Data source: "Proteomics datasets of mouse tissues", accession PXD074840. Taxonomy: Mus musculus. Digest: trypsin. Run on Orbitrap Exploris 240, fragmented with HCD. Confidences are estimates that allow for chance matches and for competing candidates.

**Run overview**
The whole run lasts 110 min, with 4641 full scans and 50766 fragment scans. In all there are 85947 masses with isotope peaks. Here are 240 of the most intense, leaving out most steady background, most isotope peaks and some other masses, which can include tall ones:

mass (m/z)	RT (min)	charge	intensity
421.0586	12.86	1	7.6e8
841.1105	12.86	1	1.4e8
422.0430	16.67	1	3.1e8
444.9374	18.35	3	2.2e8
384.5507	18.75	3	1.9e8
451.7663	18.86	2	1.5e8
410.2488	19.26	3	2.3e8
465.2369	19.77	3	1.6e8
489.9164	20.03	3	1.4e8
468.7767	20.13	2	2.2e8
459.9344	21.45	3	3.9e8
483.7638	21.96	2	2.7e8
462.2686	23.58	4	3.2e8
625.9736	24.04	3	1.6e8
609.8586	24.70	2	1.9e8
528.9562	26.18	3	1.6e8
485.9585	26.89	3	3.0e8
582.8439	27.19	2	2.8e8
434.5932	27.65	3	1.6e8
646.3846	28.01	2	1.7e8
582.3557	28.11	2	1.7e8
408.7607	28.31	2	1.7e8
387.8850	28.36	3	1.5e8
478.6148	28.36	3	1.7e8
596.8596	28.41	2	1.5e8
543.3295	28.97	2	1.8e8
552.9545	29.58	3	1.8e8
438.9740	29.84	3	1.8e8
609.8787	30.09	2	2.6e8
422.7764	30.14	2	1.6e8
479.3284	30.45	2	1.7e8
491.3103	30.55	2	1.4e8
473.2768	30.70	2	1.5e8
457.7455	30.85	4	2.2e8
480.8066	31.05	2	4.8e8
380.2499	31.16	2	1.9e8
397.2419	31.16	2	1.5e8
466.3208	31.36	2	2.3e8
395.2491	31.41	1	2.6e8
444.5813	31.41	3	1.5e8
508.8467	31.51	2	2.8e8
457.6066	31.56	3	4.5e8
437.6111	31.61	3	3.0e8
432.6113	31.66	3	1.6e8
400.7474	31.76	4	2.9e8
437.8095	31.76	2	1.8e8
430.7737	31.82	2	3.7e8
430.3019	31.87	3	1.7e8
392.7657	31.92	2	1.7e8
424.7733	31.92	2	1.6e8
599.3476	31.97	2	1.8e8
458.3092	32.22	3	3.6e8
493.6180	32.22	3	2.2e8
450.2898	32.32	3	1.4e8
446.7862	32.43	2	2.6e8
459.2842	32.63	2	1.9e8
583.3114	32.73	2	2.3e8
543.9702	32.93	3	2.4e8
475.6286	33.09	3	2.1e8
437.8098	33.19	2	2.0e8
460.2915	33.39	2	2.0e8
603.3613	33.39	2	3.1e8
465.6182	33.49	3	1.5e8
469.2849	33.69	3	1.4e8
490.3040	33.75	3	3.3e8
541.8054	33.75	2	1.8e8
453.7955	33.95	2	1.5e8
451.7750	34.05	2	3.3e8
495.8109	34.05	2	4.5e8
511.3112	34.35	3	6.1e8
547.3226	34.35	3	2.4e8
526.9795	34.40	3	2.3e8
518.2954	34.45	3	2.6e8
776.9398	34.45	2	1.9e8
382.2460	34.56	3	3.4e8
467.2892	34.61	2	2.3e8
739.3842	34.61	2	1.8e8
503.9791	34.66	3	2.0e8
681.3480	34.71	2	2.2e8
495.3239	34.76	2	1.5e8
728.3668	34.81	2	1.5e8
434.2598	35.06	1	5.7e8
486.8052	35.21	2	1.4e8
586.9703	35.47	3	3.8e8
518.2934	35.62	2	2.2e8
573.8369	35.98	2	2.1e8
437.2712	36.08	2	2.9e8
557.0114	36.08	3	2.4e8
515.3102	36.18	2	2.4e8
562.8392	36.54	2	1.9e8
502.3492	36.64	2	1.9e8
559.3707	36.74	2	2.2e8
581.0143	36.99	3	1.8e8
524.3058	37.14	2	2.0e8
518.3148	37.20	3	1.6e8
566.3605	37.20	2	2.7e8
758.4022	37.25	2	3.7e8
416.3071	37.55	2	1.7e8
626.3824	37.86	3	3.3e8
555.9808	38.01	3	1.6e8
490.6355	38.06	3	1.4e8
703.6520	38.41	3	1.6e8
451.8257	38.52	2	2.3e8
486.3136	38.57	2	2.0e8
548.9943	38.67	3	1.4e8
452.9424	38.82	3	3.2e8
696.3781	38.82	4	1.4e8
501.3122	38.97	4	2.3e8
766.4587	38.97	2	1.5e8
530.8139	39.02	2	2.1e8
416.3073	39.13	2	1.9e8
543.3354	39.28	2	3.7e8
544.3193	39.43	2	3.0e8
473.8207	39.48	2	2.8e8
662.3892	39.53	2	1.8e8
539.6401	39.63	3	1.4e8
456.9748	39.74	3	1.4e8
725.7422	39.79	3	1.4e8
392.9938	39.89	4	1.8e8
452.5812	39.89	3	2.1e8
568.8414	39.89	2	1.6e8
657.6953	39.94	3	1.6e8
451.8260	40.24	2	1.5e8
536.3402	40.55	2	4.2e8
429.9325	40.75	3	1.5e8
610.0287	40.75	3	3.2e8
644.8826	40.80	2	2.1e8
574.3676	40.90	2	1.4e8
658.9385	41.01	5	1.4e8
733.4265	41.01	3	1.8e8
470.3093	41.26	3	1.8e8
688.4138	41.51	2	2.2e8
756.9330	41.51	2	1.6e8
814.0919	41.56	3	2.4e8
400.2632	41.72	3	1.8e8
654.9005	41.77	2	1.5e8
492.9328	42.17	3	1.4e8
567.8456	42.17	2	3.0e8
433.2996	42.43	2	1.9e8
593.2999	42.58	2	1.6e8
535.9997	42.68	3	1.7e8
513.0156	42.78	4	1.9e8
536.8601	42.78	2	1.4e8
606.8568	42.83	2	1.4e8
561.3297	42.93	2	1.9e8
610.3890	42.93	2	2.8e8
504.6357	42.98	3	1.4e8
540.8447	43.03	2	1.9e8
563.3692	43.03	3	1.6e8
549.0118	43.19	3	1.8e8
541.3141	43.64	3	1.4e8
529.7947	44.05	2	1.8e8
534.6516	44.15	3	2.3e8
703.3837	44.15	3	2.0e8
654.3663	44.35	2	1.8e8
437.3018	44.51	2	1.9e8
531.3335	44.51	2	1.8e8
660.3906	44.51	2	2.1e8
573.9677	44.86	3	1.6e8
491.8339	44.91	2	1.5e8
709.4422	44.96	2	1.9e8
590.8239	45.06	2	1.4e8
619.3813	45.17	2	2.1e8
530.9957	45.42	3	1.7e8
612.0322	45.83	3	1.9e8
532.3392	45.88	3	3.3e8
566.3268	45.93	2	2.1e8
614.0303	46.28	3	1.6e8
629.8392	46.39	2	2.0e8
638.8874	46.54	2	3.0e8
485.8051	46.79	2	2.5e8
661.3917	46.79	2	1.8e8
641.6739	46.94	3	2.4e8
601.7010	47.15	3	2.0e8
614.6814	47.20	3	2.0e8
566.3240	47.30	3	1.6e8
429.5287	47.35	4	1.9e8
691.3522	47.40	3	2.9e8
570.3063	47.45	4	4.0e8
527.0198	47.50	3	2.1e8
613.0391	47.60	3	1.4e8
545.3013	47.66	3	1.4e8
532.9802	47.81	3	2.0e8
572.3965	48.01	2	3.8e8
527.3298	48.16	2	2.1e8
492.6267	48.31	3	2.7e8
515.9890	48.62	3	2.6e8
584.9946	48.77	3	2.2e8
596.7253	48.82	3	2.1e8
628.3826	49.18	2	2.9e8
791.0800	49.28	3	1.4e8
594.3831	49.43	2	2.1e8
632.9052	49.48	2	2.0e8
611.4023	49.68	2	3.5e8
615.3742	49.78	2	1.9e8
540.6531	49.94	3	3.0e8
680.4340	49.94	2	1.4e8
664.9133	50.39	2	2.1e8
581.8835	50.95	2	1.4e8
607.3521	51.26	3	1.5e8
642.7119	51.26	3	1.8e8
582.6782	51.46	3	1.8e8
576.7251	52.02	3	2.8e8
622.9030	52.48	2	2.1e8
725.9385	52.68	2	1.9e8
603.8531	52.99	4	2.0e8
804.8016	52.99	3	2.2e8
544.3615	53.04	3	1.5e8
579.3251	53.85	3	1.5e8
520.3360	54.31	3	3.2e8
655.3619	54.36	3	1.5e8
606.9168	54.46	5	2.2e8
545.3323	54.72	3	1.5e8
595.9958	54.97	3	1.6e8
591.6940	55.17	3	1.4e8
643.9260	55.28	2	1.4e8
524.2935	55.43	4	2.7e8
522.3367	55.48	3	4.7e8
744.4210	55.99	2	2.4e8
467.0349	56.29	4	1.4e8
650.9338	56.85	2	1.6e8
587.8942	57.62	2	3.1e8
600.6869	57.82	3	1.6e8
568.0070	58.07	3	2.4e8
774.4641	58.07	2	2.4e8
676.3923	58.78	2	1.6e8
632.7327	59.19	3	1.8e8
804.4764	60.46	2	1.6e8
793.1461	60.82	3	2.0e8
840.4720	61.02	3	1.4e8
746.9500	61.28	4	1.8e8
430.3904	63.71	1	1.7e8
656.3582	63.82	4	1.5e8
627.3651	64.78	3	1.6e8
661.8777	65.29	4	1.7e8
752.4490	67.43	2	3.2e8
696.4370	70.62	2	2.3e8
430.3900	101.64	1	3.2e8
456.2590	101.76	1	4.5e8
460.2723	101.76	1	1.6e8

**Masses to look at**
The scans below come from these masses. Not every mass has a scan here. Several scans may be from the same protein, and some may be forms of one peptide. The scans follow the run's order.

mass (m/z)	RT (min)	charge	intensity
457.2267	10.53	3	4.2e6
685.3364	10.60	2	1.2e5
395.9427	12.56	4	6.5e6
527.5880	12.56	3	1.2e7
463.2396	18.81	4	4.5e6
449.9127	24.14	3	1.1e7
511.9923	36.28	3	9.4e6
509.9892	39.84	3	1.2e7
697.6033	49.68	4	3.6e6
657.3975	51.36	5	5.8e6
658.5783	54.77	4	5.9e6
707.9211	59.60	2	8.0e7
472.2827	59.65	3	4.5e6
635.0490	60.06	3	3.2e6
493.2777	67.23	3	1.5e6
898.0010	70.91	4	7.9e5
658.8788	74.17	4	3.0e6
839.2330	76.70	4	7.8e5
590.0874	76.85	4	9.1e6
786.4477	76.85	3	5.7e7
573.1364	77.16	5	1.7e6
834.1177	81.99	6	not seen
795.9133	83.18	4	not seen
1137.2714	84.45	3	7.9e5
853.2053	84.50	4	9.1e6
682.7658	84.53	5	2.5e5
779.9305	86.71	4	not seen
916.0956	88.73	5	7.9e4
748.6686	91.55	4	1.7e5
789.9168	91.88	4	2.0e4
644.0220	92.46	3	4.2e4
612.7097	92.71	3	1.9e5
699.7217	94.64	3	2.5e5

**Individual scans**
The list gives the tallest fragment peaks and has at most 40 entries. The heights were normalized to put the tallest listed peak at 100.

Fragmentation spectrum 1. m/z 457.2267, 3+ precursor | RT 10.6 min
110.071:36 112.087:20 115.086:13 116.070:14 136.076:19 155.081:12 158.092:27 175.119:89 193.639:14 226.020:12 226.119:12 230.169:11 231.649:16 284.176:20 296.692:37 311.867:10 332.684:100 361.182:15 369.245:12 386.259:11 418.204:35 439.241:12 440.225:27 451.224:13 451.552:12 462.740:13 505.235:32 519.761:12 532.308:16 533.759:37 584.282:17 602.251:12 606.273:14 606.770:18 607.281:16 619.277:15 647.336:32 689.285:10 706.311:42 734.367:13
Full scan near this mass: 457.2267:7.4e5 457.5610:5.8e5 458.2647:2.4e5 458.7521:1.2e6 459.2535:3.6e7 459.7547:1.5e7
Possible sequences:
#1 (+229.16)-RYDSNSGGER - 99%
Source protein: 26S proteasome regulatory subunit 4 (Psmc1, P62192)
Peaks accounted for:
ion	m/z
R-NH3 immonium	112.087
Y immonium	136.076
y1-NH3	158.092
y1	175.119
b1^2	193.639
cleaved tag	230.169
b3^2	332.684
y3	361.182
y4	418.204
precursor-H2O^3	451.224
precursor-NH3^3	451.552
y5	505.235
b2-NH3	532.308
b8^2	533.759
y6-NH3	602.251
y6	619.277
b3-NH3	647.336
y7-NH3	689.285
y7	706.311
b4-NH3	734.367

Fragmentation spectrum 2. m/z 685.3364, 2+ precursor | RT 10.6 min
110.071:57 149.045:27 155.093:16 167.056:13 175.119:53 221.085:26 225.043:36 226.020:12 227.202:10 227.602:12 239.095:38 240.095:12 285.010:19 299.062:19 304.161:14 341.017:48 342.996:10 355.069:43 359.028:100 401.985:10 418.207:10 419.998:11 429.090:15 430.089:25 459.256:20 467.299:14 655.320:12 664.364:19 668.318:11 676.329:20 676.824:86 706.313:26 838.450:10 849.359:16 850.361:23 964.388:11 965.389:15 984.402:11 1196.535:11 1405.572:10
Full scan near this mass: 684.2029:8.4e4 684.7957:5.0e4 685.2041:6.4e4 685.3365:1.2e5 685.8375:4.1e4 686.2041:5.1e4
Same neutral mass as scan 1, at another charge and at about the same time. Shared peaks include scan 1's y1, y4 and y7.
Possible sequences:
#1 (+229.16)-RYDSNSGGER - 99%
Source protein: 26S proteasome regulatory subunit 4 (Psmc1, P62192)
Peaks accounted for:
ion	m/z
y1	175.119
y2	304.161
y4	418.207
b3	664.364
precursor-H2O^2	676.329
precursor-NH3^2	676.824
y7	706.313
y9	984.402

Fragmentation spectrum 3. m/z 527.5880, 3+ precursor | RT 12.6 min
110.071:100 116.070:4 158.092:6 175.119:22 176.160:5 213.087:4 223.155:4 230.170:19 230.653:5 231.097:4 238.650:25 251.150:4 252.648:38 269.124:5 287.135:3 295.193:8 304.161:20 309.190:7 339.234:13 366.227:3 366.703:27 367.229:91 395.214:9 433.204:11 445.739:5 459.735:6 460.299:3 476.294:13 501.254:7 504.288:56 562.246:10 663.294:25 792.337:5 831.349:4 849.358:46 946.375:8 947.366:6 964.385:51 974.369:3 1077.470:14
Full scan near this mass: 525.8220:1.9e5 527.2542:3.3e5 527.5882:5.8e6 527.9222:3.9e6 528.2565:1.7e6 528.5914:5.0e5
Possible sequences:
#1 (+229.16)-HHLDGETEEER - 99%
Source protein: Glutathione S-transferase Mu 1 (Gstm1, P10649)
Peaks accounted for:
ion	m/z
H immonium	110.071
y1-NH3	158.092
y1	175.119
int ET-H2O	213.087
int HL-CO	223.155
cleaved tag	230.170
int ET	231.097
int HL	251.150
b2^2	252.648
y2-NH3	287.135
y2	304.161
b3^2	309.190
a1	339.234
b4^2	366.703
b1	367.229
b5^2	395.214
y3	433.204
b6^2	459.735
a2	476.294
b7-H2O^2	501.254
b2	504.288
y4	562.246
y5	663.294
y6	792.337
y7-H2O	831.349
y7	849.358
y8-H2O	946.375
y8-NH3	947.366
y8	964.385
y9	1077.470

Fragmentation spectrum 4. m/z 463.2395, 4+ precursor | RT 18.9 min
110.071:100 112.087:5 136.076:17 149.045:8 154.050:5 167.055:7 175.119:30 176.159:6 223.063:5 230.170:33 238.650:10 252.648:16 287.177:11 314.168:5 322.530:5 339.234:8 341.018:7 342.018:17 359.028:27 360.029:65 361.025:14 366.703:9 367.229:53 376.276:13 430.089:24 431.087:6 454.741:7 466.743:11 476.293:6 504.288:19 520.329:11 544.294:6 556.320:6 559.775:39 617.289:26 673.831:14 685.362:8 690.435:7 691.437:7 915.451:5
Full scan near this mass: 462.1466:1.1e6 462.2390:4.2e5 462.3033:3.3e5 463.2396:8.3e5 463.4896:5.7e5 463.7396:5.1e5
Relative to scan 3, the neutral mass is about 269.19 Da heavier. Recurring here: that scan's b1, b2, b2^2, b4^2 and y1.
Possible sequences:
#1 (+229.16)-HHLDGETEEERIR - 99%
Source protein: Glutathione S-transferase Mu 1 (Gstm1, P10649)
Peaks accounted for:
ion	m/z
H immonium	110.071
R-NH3 immonium	112.087
y1	175.119
cleaved tag	230.170
b2^2	252.648
y4^2	287.177
a1	339.234
b4^2	366.703
b1	367.229
y7^2	466.743
a2	476.293
b2	504.288
y4-NH3	556.320
y9^2	559.775
y10^2	617.289
y11^2	673.831
y5-NH3	685.362
y7-NH3	915.451

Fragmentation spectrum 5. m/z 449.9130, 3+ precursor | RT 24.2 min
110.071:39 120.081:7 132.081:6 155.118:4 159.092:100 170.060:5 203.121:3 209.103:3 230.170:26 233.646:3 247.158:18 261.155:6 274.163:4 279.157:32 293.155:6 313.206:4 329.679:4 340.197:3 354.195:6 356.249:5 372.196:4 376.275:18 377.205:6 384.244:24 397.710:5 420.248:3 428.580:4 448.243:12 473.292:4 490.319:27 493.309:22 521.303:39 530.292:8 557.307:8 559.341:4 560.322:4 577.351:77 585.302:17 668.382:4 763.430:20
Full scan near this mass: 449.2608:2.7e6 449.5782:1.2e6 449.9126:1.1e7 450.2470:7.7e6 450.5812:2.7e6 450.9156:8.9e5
Possible sequences:
#1 (+229.16)-M(+15.99)AHWSNK(+229.16) - 99%
Source protein: Glutathione S-transferase Mu 1 (Gstm1, P10649)
Peaks accounted for:
ion	m/z
H immonium	110.071
W immonium	159.092
int AH	209.103
cleaved tag	230.170
b3^2	293.155
y1	376.275
b1	377.205
b2-CH4SO	384.244
a2	420.248
precursor-CH4SO^3	428.580
b2	448.243
y2-NH3	473.292
y2	490.319
b3-CH4SO	521.303
a3	557.307
y3-H2O	559.341
y3-NH3	560.322
y3	577.351
b3	585.302
y4	763.430

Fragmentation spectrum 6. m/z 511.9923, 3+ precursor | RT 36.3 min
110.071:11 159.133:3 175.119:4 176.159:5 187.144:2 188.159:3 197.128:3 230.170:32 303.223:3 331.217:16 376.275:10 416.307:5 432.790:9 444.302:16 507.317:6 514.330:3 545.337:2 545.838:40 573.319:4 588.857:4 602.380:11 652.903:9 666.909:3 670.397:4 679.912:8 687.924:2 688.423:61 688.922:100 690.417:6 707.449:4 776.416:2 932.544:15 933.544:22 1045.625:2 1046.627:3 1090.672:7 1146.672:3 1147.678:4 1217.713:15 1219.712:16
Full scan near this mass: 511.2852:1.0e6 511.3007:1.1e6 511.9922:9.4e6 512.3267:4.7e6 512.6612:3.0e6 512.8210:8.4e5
Possible sequences:
#1 (+229.16)-TIPEK(+229.16)MK(+229.16) - 99%
Source protein: Glutathione S-transferase Mu 1 (Gstm1, P10649)
Peaks accounted for:
ion	m/z
cleaved tag	230.170
a1	303.223
b1	331.217
y1	376.275
a2	416.307
y3^2	432.790
b2	444.302
y2	507.317
b5^2	514.330
y5^2	545.838
y6^2	602.380
b4	670.397
y5	1090.672

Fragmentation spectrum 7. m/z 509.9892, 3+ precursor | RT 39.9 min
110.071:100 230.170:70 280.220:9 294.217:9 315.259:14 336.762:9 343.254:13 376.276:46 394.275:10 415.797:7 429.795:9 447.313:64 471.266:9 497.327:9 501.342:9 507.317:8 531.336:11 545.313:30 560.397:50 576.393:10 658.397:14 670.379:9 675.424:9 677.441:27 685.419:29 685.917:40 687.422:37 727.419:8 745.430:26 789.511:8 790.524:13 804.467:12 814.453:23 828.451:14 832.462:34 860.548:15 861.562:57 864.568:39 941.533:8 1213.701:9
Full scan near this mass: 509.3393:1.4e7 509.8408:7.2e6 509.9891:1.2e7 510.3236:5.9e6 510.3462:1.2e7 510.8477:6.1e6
Possible sequences:
#1 (+229.16)-K(+229.16)ISAYMK(+229.16) - 90%
Source protein: Glutathione S-transferase Mu 1 (Gstm1, P10649) (or a close relative)
Peaks accounted for:
ion	m/z
cleaved tag	230.170
b1^2	294.217
y1	376.276
b3^2	394.275
b4^2	429.795
y6^2	471.266
y2	507.317
y3	670.379
y5	828.451
y6	941.533

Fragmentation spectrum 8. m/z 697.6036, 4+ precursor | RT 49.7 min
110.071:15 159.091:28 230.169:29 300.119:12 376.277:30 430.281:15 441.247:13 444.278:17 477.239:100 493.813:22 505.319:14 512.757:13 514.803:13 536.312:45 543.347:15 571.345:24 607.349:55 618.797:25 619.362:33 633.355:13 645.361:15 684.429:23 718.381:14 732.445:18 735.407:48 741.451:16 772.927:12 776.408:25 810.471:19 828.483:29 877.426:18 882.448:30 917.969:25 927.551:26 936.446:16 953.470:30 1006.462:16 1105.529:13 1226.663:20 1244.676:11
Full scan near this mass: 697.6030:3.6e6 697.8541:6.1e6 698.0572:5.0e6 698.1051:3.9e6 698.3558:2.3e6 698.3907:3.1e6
Possible sequences:
#1 (+229.16)-RYTMGDAPDFDRSQWLNEK(+229.16) - 90%
Source protein: Glutathione S-transferase Mu 1 (Gstm1, P10649)
Peaks accounted for:
ion	m/z
W immonium	159.091
cleaved tag	230.169
y1	376.277
b6^2	477.239
y2	505.319
b7^2	512.757
b9^2	618.797
y3	619.362
b3-NH3	633.355
y8^2	645.361
y4	732.445
y10^2	776.408
y12^2	882.448
y13^2	917.969
b6-NH3	936.446
b6	953.470

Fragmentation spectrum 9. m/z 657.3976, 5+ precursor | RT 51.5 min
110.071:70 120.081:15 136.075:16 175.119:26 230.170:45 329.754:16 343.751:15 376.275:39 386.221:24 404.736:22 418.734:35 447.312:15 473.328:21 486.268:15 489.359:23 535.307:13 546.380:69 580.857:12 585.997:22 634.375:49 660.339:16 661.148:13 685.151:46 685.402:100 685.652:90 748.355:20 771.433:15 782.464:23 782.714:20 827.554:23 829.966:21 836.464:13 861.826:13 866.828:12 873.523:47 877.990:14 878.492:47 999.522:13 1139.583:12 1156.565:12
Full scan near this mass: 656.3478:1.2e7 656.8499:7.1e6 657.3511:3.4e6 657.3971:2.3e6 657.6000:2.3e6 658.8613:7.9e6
Possible sequences:
#1 (+229.16)-K(+229.16)VPYVDEEGNLVK(+229.16)PLRPNGIK(+229.16) isolated at M+1 - 30%
#2 (+229.16)-K(+229.16)VQLEHLEFLEK(+229.16)QNEQLLK(+229.16) - 25%
The evidence is split between these peptides.
Peaks accounted for (best match):
ion	m/z
Y immonium	136.075
cleaved tag	230.170
b2^2	343.751
y1	376.275
y2	489.359
y3	546.380
b6^2	580.857

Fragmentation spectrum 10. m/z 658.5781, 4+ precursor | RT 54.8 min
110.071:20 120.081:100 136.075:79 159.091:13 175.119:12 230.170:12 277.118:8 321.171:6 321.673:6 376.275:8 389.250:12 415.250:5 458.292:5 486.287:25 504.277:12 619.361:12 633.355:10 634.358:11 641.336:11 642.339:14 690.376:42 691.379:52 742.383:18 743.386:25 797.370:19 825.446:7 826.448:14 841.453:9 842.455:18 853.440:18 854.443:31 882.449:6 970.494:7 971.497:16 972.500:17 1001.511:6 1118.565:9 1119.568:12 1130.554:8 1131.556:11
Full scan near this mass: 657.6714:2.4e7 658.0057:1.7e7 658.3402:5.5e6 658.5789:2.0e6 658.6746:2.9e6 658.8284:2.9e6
Relative to scan 8, the neutral mass is about 156.10 Da lighter. Recurring here: scan 8's y1, y3 and y12^2. Shifted by that mass: scan 8's b6 to 797.370 (b5 here).
Possible sequences:
#1 (+229.16)-YTMGDAPDFDRSQWLNEK(+229.16) - 60%
Source protein: Glutathione S-transferase Mu 1 (Gstm1, P10649), if the peptide is right
Peaks accounted for:
ion	m/z
F immonium	120.081
Y immonium	136.075
W immonium	159.091
cleaved tag	230.170
y1	376.275
y3	619.361
b5	797.370
y12^2	882.449
Probable second peptide in the scan: (+229.16)-GAGAFGYFEVTHDITR (3+), giving y1 175.119, y3 389.250, b3 415.250, b4 486.287, y4 504.277, b5 633.355, y5 641.336, b6 690.376, y6 742.383, y7 841.453, b7 853.440, y8 970.494

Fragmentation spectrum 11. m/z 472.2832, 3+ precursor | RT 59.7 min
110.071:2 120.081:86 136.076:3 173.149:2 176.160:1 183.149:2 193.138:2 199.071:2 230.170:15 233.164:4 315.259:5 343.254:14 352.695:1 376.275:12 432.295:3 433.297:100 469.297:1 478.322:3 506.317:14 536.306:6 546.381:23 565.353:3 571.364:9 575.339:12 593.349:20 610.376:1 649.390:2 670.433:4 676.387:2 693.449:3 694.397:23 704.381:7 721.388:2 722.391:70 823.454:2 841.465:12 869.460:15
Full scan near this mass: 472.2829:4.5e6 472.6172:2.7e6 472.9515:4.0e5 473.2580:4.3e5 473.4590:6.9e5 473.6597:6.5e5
Possible sequences:
#1 (+229.16)-LYSEFLGK(+229.16) - 99%
Source protein: Glutathione S-transferase Mu 1 (Gstm1, P10649) (or a close relative)
Peaks accounted for:
ion	m/z
F immonium	120.081
Y immonium	136.076
cleaved tag	230.170
a1	315.259
b1	343.254
y1	376.275
y2	433.297
a2	478.322
b2	506.317
y3	546.381
a3	565.353
b3-H2O	575.339
b3	593.349
y4	693.449
a4	694.397
b4-H2O	704.381
b4	722.391
a5	841.465
b5	869.460

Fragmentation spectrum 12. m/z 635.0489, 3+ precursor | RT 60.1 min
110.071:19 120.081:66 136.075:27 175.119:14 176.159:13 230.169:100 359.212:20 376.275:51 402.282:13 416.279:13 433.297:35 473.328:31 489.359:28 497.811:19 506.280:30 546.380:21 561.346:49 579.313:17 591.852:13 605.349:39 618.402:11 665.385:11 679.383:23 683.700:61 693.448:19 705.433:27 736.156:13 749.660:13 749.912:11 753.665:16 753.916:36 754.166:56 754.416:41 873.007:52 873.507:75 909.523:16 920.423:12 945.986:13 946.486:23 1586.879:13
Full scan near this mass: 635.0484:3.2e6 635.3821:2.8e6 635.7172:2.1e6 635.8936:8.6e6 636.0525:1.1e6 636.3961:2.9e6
Relative to scan 11, the neutral mass is about 488.30 Da heavier. The peaks in common include scan 11's y1, y2, y3 and y4.
Possible sequences:
#1 (+229.16)-MK(+229.16)LYSEFLGK(+229.16) - 99%
Source protein: Glutathione S-transferase Mu 1 (Gstm1, P10649) (or a close relative)
Peaks accounted for:
ion	m/z
F immonium	120.081
Y immonium	136.075
cleaved tag	230.169
y1	376.275
b3^2	416.279
y2	433.297
b4^2	497.811
y3	546.380
b7^2	679.383
y4	693.448
y6	909.523

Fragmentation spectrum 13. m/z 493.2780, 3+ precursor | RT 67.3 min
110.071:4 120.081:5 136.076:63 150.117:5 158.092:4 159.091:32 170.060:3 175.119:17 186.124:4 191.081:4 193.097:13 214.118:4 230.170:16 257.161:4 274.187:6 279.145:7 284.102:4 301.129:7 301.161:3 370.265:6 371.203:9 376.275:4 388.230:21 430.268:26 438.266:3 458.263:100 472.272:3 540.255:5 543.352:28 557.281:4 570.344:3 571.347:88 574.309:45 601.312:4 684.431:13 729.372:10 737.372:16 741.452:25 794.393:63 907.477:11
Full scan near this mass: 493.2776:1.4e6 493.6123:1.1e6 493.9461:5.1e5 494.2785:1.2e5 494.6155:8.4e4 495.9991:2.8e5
Possible sequences:
#1 (+229.16)-PMILGYWNVR - 99%
Source protein: Glutathione S-transferase Mu 1 (Gstm1, P10649)
Peaks accounted for:
ion	m/z
Y immonium	136.076
y1-NH3	158.092
W immonium	159.091
y1	175.119
int NV-CO	186.124
int NV	214.118
cleaved tag	230.170
y2-NH3	257.161
y2	274.187
y4-NH3^2	279.145
int WN	301.129
y3-NH3	371.203
y3	388.230
a2	430.268
b2	458.263
a3	543.352
y4-NH3	557.281
b3	571.347
y4	574.309
b4	684.431
y5	737.372
b5	741.452
y6	794.393
y7	907.477

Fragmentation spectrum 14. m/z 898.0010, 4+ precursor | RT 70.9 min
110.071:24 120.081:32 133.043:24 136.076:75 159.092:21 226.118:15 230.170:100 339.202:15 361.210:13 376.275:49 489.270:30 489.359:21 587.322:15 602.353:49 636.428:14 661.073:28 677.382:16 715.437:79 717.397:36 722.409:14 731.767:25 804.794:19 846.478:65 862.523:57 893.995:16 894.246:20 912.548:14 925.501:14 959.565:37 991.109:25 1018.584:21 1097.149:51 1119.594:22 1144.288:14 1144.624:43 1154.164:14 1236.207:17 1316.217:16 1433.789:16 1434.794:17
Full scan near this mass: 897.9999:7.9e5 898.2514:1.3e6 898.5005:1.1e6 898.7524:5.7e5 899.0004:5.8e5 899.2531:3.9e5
Possible sequences:
#1 (+229.16)-MQLIMLC(+57.02)YNPDFEK(+229.16)QK(+229.16)PEFLK(+229.16) - 99%
Source protein: Glutathione S-transferase Mu 1 (Gstm1, P10649)
Peaks accounted for:
ion	m/z
F immonium	120.081
C(cam) immonium	133.043
Y immonium	136.076
cleaved tag	230.170
b1	361.210
y1	376.275
b2	489.270
y2	489.359
b3	602.353
y3	636.428
y10^3	661.073
b4	715.437
y12^3	731.767
b5	846.478
y5	862.523
b6	959.565
y10^2	991.109
y12^2	1097.149
b7	1119.594
y13^2	1154.164

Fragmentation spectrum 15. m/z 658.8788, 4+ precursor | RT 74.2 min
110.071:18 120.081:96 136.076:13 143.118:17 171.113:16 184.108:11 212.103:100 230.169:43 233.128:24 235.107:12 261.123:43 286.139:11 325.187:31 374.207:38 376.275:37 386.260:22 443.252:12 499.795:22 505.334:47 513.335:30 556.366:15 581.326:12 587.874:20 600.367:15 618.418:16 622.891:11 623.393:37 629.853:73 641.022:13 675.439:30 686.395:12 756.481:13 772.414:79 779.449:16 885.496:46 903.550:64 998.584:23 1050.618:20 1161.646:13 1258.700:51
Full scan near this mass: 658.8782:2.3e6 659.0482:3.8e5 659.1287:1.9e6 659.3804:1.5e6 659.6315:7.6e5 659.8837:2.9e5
Possible sequences:
#1 FK(+229.16)LGLDFPNLPYLIDGSHK(+229.16) - 99%
Source protein: Glutathione S-transferase Mu 1 (Gstm1, P10649) (or a close relative)
Peaks accounted for:
ion	m/z
H immonium	110.071
F immonium	120.081
Y immonium	136.076
int LG-CO	143.118
int LG	171.113
int PN-CO	184.108
int PN	212.103
cleaved tag	230.169
int PY-CO	233.128
int PY	261.123
int GLD	286.139
int PNL	325.187
int LPY	374.207
y1	376.275
y6^2	443.252
y7^2	499.795
b2	505.334
y2	513.335
y8^2	581.326
y3	600.367
b3	618.418
y9^2	629.853
b4	675.439
y10^2	686.395
y5	772.414
y6	885.496
b6	903.550
y7	998.584
b7	1050.618
y8	1161.646
y9	1258.700

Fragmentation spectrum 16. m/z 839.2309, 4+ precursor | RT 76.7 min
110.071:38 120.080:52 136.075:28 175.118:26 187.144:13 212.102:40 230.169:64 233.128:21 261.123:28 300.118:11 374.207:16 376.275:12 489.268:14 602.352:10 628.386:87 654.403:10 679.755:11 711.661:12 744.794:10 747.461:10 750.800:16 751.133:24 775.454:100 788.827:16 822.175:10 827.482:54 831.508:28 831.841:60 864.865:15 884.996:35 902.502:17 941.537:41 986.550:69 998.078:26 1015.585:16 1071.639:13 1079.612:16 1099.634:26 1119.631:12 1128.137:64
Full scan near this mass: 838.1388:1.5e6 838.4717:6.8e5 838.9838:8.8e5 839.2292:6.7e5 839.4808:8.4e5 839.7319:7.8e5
Possible sequences:
#1 (+229.16)-LGLDFPNLPYLIDGSHK(+229.16)ITQSNAILR - 90%
Source protein: Glutathione S-transferase Mu 1 (Gstm1, P10649) (or a close relative)
Peaks accounted for:
ion	m/z
H immonium	110.071
F immonium	120.080
Y immonium	136.075
y1	175.118
int PN	212.102
cleaved tag	230.169
int PY-CO	233.128
int PY	261.123
int LPY	374.207
b4	628.386
a5	747.461
b5	775.454
y13^2	827.482
y14^2	884.996
y8	902.502
y15^2	941.537
b7	986.550
y16^2	998.078
y9	1015.585
a8	1071.639
y17^2	1079.612
b8	1099.634
y18-NH3^2	1119.631
y18^2	1128.137

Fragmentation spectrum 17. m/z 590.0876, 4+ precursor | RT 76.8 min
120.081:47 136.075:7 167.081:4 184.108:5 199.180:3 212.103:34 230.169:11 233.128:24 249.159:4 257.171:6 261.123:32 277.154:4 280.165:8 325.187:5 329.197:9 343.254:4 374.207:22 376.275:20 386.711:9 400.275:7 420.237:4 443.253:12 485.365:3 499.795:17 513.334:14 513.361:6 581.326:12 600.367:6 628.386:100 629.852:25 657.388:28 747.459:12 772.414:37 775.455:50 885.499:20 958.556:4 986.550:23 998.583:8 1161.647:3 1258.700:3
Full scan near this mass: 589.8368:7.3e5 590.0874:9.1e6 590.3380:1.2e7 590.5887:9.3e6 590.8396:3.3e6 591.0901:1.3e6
Compared with scan 15, this peptide measures about 275.16 Da lighter. The peaks in common include that scan's y6, y6^2, y7, y7^2, y8, y8^2, y9 and y9^2. Shifted by that mass: that scan's b3 to 343.254 (b1 here), b4 to 400.275 (b2 here), b6 to 628.386 (b4 here), b7 to 775.455 (b5 here).
Possible sequences:
#1 (+229.16)-LGLDFPNLPYLIDGSHK(+229.16) - 99%
Source protein: Glutathione S-transferase Mu 1 (Gstm1, P10649) (or a close relative)
Peaks accounted for:
ion	m/z
F immonium	120.081
Y immonium	136.075
int PN-CO	184.108
int PN	212.103
cleaved tag	230.169
int PY-CO	233.128
int YL-CO	249.159
y2^2	257.171
int PY	261.123
int YL	277.154
int PNL	325.187
y4^2	329.197
b1	343.254
int LPY	374.207
y1	376.275
y5^2	386.711
b2	400.275
y9^3	420.237
y6^2	443.253
a3	485.365
y7^2	499.795
y2	513.334
b3	513.361
y8^2	581.326
y3	600.367
b4	628.386
y9^2	629.852
y4	657.388
a5	747.459
y5	772.414
b5	775.455
y6	885.499
a7	958.556
b7	986.550
y7	998.583
y8	1161.647
y9	1258.700

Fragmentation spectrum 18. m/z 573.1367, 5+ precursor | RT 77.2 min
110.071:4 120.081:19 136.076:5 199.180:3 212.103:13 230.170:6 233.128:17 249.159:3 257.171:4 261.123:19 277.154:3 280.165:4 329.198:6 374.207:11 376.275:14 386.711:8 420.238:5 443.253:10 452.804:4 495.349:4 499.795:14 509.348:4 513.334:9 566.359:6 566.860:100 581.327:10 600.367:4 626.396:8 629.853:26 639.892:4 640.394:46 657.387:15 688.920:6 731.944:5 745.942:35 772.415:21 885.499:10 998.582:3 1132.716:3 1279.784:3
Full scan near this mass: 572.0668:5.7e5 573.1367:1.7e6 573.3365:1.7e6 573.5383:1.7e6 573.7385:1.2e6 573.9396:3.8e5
Against scan 15, this peptide measures about 229.16 Da heavier. Recurring here: that scan's y3, y5, y6, y6^2, y7, y7^2, y8^2 and y9^2. Shifted by that mass: that scan's b6 to 1132.716, b7 to 1279.784.
Possible sequences:
#1 (+229.16)-FK(+229.16)LGLDFPNLPYLIDGSHK(+229.16) - 99%
Source protein: Glutathione S-transferase Mu 1 (Gstm1, P10649) (or a close relative)
Peaks accounted for:
ion	m/z
H immonium	110.071
F immonium	120.081
Y immonium	136.076
int PN	212.103
cleaved tag	230.170
int PY-CO	233.128
int YL-CO	249.159
y2^2	257.171
int PY	261.123
int YL	277.154
y4^2	329.198
int LPY	374.207
y1	376.275
y5^2	386.711
y9^3	420.238
y6^2	443.253
b4^2	452.804
y7^2	499.795
b5^2	509.348
y2	513.334
b6^2	566.860
y8^2	581.327
y3	600.367
y9^2	629.853
b7^2	640.394
y4	657.387
b8^2	688.920
b9^2	745.942
y5	772.415
y6	885.499
y7	998.582
b6	1132.716
b7	1279.784

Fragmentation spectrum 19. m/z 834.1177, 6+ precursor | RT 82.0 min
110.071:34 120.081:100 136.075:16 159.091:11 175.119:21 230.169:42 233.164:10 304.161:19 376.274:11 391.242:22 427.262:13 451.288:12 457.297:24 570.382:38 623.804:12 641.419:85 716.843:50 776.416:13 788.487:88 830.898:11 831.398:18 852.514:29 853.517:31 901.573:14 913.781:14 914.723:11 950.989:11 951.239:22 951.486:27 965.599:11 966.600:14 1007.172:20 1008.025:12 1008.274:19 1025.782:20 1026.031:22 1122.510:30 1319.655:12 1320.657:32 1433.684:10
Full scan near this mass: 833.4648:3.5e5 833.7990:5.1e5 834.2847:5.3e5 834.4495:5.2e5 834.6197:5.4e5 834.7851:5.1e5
Possible sequences:
#1 (+229.16)-LNLAFIANLFNK(+229.16)YPALHK(+229.16)PENQDIDWGALEGETREER - 90%
Source protein: Plastin-2 (Lcp1, Q61233)
Peaks accounted for:
ion	m/z
H immonium	110.071
F immonium	120.081
Y immonium	136.075
W immonium	159.091
y1	175.119
cleaved tag	230.169
y2	304.161
b2	457.297
b3	570.382
y11^2	623.804
b4	641.419
y12^2	716.843
b5	788.487
y14^2	830.898
y14^2 13C	831.398
b6	901.573
y24^3	1007.172
y19^2	1122.510

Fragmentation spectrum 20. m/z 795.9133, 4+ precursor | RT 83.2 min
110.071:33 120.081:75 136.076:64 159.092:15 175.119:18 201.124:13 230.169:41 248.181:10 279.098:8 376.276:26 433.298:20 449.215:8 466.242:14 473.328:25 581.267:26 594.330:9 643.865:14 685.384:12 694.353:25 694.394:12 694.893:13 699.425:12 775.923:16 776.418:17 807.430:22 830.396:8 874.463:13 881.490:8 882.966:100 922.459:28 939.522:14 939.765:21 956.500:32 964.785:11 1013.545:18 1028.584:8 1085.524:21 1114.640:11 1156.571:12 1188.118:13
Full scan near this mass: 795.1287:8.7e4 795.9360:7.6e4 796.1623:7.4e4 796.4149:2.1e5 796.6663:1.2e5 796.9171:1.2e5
Possible sequences:
#1 RPWFAGDK(+229.16)VTYVDFLAYDILDQYR - 99%
Source protein: Glutathione S-transferase Mu 1 (Gstm1, P10649) (or a close relative)
Peaks accounted for:
ion	m/z
F immonium	120.081
Y immonium	136.076
W immonium	159.092
y1	175.119
int VT	201.124
cleaved tag	230.169
int YD	279.098
y3-NH3	449.215
y3	466.242
y4	581.267
b8^2	594.330
b9^2	643.865
b10-H2O^2	685.384
y5	694.353
b10^2	694.394
b10^2 13C	694.893
b11^2	775.923
b11^2 13C	776.418
y6	807.430
b7	830.396
b13-NH3^2	874.463
b13^2	882.966
y7	922.459
b14^2	956.500
y8	1085.524
y9	1156.571

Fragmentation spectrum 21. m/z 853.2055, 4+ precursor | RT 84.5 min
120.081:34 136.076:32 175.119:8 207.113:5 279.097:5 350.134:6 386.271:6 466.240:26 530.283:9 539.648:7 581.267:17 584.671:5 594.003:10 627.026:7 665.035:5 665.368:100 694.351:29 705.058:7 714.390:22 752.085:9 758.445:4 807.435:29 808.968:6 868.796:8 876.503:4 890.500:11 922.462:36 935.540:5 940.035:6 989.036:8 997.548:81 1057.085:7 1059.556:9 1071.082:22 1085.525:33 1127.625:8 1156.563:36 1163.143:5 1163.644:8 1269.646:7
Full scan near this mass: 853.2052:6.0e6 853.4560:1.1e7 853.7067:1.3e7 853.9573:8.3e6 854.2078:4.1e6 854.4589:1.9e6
Compared with scan 20, the neutral mass is about 229.17 Da heavier. The peaks in common include that scan's y1, y3, y4, y5, y6, y7, y8 and y9. Moved by the same mass, divided by the ion's charge: scan 20's b7 to 1059.556, b9^2 to 758.445, b10^2 to 808.968, b11^2 to 890.500, b13^2 to 997.548.
Possible sequences:
#1 (+229.16)-RPWFAGDK(+229.16)VTYVDFLAYDILDQYR - 99%
Source protein: Glutathione S-transferase Mu 1 (Gstm1, P10649) (or a close relative)
Peaks accounted for:
ion	m/z
F immonium	120.081
Y immonium	136.076
y1	175.119
int YD	279.097
int AYD	350.134
b1	386.271
y3	466.240
b7^2	530.283
b10^3	539.648
y4	581.267
b11^3	594.003
b12^3	627.026
b13^3	665.368
y5	694.351
b14^3	714.390
b15^3	752.085
b9^2	758.445
y6	807.435
b10^2	808.968
b11^2	890.500
y7	922.462
b12^2	940.035
b13-NH3^2	989.036
b13^2	997.548
b7	1059.556
b14^2	1071.082
y8	1085.525
b15^2	1127.625
y9	1156.563
b16^2	1163.143
b16^2 13C	1163.644
y10	1269.646

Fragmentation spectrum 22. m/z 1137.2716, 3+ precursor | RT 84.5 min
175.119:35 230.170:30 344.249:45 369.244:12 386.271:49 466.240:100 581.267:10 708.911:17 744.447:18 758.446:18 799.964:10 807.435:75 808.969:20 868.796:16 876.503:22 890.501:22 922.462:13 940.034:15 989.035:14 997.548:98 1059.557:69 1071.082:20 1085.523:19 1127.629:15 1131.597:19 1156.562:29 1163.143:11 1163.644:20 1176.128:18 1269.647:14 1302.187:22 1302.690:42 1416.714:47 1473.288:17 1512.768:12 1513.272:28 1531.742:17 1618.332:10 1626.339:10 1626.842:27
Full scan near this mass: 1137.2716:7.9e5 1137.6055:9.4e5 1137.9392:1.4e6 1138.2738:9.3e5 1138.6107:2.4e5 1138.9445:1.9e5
Same neutral mass as scan 21, in a different charge state and at about the same time. Recurring here: scan 21's y1, y3, y4, y6, y7, y8, y9 and y10.
Possible sequences:
#1 (+229.16)-RPWFAGDK(+229.16)VTYVDFLAYDILDQYR - 99%
Source protein: Glutathione S-transferase Mu 1 (Gstm1, P10649) (or a close relative)
Peaks accounted for:
ion	m/z
y1	175.119
cleaved tag	230.170
b1	386.271
y3	466.240
y4	581.267
b8^2	708.911
b9^2	758.446
b10-H2O^2	799.964
y6	807.435
b10^2	808.969
b11^2	890.501
y7	922.462
b12^2	940.034
b13-NH3^2	989.035
b13^2	997.548
b7	1059.557
b14^2	1071.082
y8	1085.523
b15^2	1127.629
precursor-NH3^3	1131.597
y9	1156.562
b16^2	1163.143
b16^2 13C	1163.644
y17^2	1176.128
y10	1269.647
b18^2	1302.187
b18^2 13C	1302.690
y11	1416.714
y23^2	1512.768
y23^2 13C	1513.272
y12	1531.742
b23^2	1618.332

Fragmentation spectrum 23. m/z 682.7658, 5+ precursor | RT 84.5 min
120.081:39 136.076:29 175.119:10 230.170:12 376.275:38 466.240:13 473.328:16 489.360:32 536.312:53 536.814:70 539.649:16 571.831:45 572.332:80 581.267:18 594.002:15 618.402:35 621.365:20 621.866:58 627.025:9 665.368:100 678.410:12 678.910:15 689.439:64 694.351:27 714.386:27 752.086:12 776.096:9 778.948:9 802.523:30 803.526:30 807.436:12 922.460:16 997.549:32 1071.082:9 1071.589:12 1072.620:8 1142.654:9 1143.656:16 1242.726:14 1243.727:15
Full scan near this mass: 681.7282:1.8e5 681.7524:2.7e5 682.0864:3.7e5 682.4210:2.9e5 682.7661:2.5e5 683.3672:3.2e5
Same neutral mass as scan 21, at another charge and at about the same time. Shared peaks include that scan's b14^3, b15^3, y1, y3, y4, y5, y6 and y7.
Possible sequences:
#1 (+229.16)-RPWFAGDK(+229.16)VTYVDFLAYDILDQYR - 99%
Source protein: Glutathione S-transferase Mu 1 (Gstm1, P10649) (or a close relative)
Peaks accounted for:
ion	m/z
F immonium	120.081
Y immonium	136.076
y1	175.119
cleaved tag	230.170
y3	466.240
b10^3	539.649
y4	581.267
b11^3	594.002
b12^3	627.025
b13^3	665.368
y5	694.351
b14^3	714.386
b15^3	752.086
y6	807.436
y7	922.460
b13^2	997.549
b14^2	1071.082
b14^2 13C	1071.589

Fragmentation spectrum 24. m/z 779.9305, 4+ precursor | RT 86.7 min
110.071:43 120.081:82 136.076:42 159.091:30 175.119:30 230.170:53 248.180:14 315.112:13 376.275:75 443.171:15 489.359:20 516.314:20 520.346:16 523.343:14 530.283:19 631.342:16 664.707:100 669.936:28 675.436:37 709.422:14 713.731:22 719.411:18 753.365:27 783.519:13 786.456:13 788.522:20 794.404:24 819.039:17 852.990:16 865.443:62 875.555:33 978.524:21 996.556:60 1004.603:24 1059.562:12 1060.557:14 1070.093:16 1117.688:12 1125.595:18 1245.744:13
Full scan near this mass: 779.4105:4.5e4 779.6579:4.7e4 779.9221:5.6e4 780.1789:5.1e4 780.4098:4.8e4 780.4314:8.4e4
Possible sequences:
#1 (+229.16)-RPWFAGDK(+229.16)ITFVDFIAYDVLER - 90%
Source protein: a variant or close relative of Glutathione S-transferase Mu 1 (Gstm1, P10649)
Peaks accounted for:
ion	m/z
F immonium	120.081
Y immonium	136.076
W immonium	159.091
y1	175.119
cleaved tag	230.170
y4	516.314
b7^2	530.283
y5	631.342
b13^3	664.707
b14^3	713.731
y6	794.404
y7	865.443
y8	978.524
b13^2	996.556
b7	1059.562
b7 13C	1060.557
b14^2	1070.093
y9	1125.595

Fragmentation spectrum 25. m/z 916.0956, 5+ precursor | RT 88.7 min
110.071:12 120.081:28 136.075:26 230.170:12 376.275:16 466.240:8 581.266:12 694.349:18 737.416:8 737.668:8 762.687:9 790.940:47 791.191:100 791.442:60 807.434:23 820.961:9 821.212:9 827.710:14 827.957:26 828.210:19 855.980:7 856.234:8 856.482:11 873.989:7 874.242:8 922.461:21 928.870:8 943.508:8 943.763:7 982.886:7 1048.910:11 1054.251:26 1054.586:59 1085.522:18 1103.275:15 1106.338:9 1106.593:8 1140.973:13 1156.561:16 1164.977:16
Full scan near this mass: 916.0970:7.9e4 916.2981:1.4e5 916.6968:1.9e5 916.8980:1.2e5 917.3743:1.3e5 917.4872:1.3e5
Relative to scan 22, this peptide measures about 1166.65 Da heavier. Shared peaks include that scan's y3, y4, y6, y7, y8 and y9.
Possible sequences:
#1 (+229.16)-LYSEFLGK(+229.16)RPWFAGDK(+229.16)VTYVDFLAYDILDQYR - 90%
Source protein: Glutathione S-transferase Mu 1 (Gstm1, P10649) (or a close relative)
Peaks accounted for:
ion	m/z
F immonium	120.081
Y immonium	136.075
cleaved tag	230.170
y3	466.240
y4	581.266
y5	694.349
y6	807.434
y7	922.461
b19^3	982.886
b21^3	1054.251
b21^3 13C	1054.586
y8	1085.522
b22^3	1103.275
b23^3	1140.973
y9	1156.561

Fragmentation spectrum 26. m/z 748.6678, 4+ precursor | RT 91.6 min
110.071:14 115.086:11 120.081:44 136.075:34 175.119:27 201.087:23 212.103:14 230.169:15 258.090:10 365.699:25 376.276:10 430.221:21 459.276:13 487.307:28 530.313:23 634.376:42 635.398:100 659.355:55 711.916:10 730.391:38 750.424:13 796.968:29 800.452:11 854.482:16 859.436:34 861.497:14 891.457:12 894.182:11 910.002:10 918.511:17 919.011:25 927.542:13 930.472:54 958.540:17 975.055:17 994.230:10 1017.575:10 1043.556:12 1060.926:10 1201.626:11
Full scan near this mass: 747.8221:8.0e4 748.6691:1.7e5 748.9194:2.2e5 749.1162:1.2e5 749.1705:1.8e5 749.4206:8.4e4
Possible sequences:
#1 (+229.16)-SAAAEAEAILQDAVSK(+229.16)LDDPLHLR - 99%
Source protein: Huntingtin-interacting protein 1-related protein (Hip1r, Q9JKY5)
Peaks accounted for:
ion	m/z
H immonium	110.071
y1	175.119
int AE	201.087
cleaved tag	230.169
b3	459.276
b4	530.313
y5	635.398
b5	659.355
y10^2	711.916
b6	730.391
y6	750.424
y12^2	796.968
y13^2	854.482
b7	859.436
y14-NH3^2	910.002
y14^2	918.511
y14^2 13C	919.011
b8	930.472
y15^2	975.055
b9	1043.556

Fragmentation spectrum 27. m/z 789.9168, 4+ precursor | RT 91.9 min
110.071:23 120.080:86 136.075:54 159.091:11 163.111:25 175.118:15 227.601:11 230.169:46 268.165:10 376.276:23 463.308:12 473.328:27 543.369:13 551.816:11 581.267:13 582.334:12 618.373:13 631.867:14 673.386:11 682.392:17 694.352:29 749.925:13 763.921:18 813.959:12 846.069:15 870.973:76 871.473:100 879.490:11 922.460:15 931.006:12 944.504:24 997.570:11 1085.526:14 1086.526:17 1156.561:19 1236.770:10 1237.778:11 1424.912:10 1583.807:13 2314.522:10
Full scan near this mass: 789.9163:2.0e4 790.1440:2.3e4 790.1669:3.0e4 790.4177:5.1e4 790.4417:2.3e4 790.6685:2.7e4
Compared with scan 20, this peptide measures about 23.99 Da lighter. Shared peaks include scan 20's y1, y4, y5, y7, y8 and y9. Shifted by that mass, divided by the ion's charge: scan 20's b8^2 to 582.334 (b6^2 here), b9^2 to 631.867 (b7^2 here), b10^2 to 682.392 (b8^2 here), b11^2 to 763.921 (b9^2 here), b13^2 to 870.973 (b11^2 here).
Possible sequences:
#1 (+229.16)-WFAGDK(+229.16)VTYVDFLAYDILDQYR - 99%
Source protein: Glutathione S-transferase Mu 1 (Gstm1, P10649) (or a close relative)
Peaks accounted for:
ion	m/z
F immonium	120.080
Y immonium	136.075
W immonium	159.091
y1	175.118
cleaved tag	230.169
y4	581.267
b6^2	582.334
b7^2	631.867
b8-H2O^2	673.386
b8^2	682.392
y5	694.352
b9^2	763.921
b11^2	870.973
b11^2 13C	871.473
y7	922.460
b12^2	944.504
y8	1085.526
y8 13C	1086.526
y9	1156.561

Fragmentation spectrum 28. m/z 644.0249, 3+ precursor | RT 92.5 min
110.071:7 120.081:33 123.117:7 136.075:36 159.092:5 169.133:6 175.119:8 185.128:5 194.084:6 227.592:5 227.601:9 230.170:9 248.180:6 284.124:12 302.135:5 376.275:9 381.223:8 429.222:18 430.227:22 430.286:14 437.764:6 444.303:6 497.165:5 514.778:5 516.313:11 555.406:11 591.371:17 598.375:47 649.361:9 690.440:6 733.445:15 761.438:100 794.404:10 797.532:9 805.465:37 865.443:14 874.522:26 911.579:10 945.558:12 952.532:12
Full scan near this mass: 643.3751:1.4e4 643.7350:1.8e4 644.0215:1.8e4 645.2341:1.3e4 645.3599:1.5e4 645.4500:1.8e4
Against scan 24, this peptide measures about 1186.64 Da lighter. Shared peaks include scan 24's y1, y4, y6 and y7.
Possible sequences:
#1 (+229.16)-ITFVDFIAYDVLER - 99%
Source protein: a variant or close relative of Glutathione S-transferase Mu 1 (Gstm1, P10649)
Peaks accounted for:
ion	m/z
F immonium	120.081
Y immonium	136.075
y1	175.119
cleaved tag	230.170
b2	444.303
y4	516.313
b3	591.371
b4	690.440
y6	794.404
b5	805.465
y7	865.443
b6	952.532

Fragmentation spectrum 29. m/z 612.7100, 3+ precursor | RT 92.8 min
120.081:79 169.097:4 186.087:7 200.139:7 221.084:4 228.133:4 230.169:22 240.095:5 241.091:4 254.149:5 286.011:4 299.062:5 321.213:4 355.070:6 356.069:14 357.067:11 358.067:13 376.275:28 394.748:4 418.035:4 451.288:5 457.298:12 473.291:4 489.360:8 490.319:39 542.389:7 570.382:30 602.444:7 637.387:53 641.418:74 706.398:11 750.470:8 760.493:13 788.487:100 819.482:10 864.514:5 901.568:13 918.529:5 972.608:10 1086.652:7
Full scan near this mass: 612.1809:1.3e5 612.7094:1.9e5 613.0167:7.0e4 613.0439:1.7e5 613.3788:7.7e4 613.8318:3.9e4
Against scan 19, the neutral mass is about 3163.55 Da lighter. Shared peaks include scan 19's b2, b3, b4, b5 and b6.
Possible sequences:
#1 (+229.16)-LNLAFIANLFNK(+229.16) - 99%
Source protein: Plastin-2 (Lcp1, Q61233)
Peaks accounted for:
ion	m/z
F immonium	120.081
int AN	186.087
int NL-CO	200.139
int NL	228.133
cleaved tag	230.169
y1	376.275
b2	457.298
y2-NH3	473.291
y2	490.319
a3	542.389
b3	570.382
y3	637.387
b4	641.418
y4	750.470
a5	760.493
b5	788.487
y5	864.514
b6	901.568
y6-NH3	918.529
b7	972.608
b8	1086.652

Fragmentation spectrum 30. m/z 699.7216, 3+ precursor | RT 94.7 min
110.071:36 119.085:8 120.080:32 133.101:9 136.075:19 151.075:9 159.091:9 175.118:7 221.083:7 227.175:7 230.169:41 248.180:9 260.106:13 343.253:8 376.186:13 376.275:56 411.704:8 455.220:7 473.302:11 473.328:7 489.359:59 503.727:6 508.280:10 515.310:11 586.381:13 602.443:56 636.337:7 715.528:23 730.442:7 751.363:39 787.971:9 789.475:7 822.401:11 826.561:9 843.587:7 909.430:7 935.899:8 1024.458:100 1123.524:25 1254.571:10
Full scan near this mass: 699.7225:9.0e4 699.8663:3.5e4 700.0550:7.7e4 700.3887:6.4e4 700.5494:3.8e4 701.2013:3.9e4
Possible sequences:
#1 (+229.16)-FMQDASDVMQLLLK(+229.16) - 99%
Source protein: Importin-5 (Ipo5, Q8BKC5)
Peaks accounted for:
ion	m/z
F immonium	120.080
int LL	227.175
cleaved tag	230.169
int MQ	260.106
y1	376.275
y2	489.359
b2	508.280
y3	602.443
b3	636.337
y4	715.528
b4	751.363
b5	822.401
y5-NH3	826.561
y5	843.587
b6	909.430
b7	1024.458
b8	1123.524
b9	1254.571

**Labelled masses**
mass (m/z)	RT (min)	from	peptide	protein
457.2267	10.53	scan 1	(+229.16)-RYDSNSGGER	Psmc1
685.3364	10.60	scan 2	(+229.16)-RYDSNSGGER	Psmc1
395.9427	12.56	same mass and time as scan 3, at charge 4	(+229.16)-HHLDGETEEER	Gstm1
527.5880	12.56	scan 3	(+229.16)-HHLDGETEEER	Gstm1
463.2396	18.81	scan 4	(+229.16)-HHLDGETEEERIR	Gstm1
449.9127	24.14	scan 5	(+229.16)-M(+15.99)AHWSNK(+229.16)	Gstm1
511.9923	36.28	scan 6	(+229.16)-TIPEK(+229.16)MK(+229.16)	Gstm1
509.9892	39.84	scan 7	(+229.16)-K(+229.16)ISAYMK(+229.16)	Gstm1 (or a close relative)
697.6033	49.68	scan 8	(+229.16)-RYTMGDAPDFDRSQWLNEK(+229.16)	Gstm1
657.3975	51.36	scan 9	(+229.16)-K(+229.16)VPYVDEEGNLVK(+229.16)PLRPNGIK(+229.16) isolated at M+1 (only a guess)	-
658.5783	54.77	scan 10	(+229.16)-YTMGDAPDFDRSQWLNEK(+229.16) (uncertain)	Gstm1, if the peptide is right
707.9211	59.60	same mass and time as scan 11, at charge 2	(+229.16)-LYSEFLGK(+229.16)	Gstm1 (or a close relative)
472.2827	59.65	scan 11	(+229.16)-LYSEFLGK(+229.16)	Gstm1 (or a close relative)
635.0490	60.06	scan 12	(+229.16)-MK(+229.16)LYSEFLGK(+229.16)	Gstm1 (or a close relative)
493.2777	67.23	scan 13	(+229.16)-PMILGYWNVR	Gstm1
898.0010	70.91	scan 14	(+229.16)-MQLIMLC(+57.02)YNPDFEK(+229.16)QK(+229.16)PEFLK(+229.16)	Gstm1
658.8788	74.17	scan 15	FK(+229.16)LGLDFPNLPYLIDGSHK(+229.16)	Gstm1 (or a close relative)
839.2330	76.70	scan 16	(+229.16)-LGLDFPNLPYLIDGSHK(+229.16)ITQSNAILR	Gstm1 (or a close relative)
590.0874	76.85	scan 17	(+229.16)-LGLDFPNLPYLIDGSHK(+229.16)	Gstm1 (or a close relative)
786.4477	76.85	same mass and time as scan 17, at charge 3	(+229.16)-LGLDFPNLPYLIDGSHK(+229.16)	Gstm1 (or a close relative)
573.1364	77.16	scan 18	(+229.16)-FK(+229.16)LGLDFPNLPYLIDGSHK(+229.16)	Gstm1 (or a close relative)
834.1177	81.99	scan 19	(+229.16)-LNLAFIANLFNK(+229.16)YPALHK(+229.16)PENQDIDWGALEGETREER	Lcp1
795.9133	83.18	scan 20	RPWFAGDK(+229.16)VTYVDFLAYDILDQYR	Gstm1 (or a close relative)
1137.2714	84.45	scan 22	(+229.16)-RPWFAGDK(+229.16)VTYVDFLAYDILDQYR	Gstm1 (or a close relative)
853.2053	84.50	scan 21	(+229.16)-RPWFAGDK(+229.16)VTYVDFLAYDILDQYR	Gstm1 (or a close relative)
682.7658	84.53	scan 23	(+229.16)-RPWFAGDK(+229.16)VTYVDFLAYDILDQYR	Gstm1 (or a close relative)
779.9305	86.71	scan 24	(+229.16)-RPWFAGDK(+229.16)ITFVDFIAYDVLER	a variant or close relative of Gstm1
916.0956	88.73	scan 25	(+229.16)-LYSEFLGK(+229.16)RPWFAGDK(+229.16)VTYVDFLAYDILDQYR	Gstm1 (or a close relative)
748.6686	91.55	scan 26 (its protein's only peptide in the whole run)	(+229.16)-SAAAEAEAILQDAVSK(+229.16)LDDPLHLR	Hip1r (rests on one peptide)
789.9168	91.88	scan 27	(+229.16)-WFAGDK(+229.16)VTYVDFLAYDILDQYR	Gstm1 (or a close relative)
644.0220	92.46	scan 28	(+229.16)-ITFVDFIAYDVLER	a variant or close relative of Gstm1
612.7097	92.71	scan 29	(+229.16)-LNLAFIANLFNK(+229.16)	Lcp1
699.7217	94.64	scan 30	(+229.16)-FMQDASDVMQLLLK(+229.16)	Ipo5

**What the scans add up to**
- Scans 3, 4, 5, 6, 7, 8, 11, 12, 13, 14, 15, 16, 17, 18, 20, 21, 22, 23, 24, 25, 27 and 28: 18 peptides of Glutathione S-transferase Mu 1 (Gstm1, P10649) or of its close relatives. Scan 10 may belong here too.
- Scans 19 and 29: 2 peptides of Plastin-2 (Lcp1, Q61233). These scans cover residues 362-398 of its 627 residues.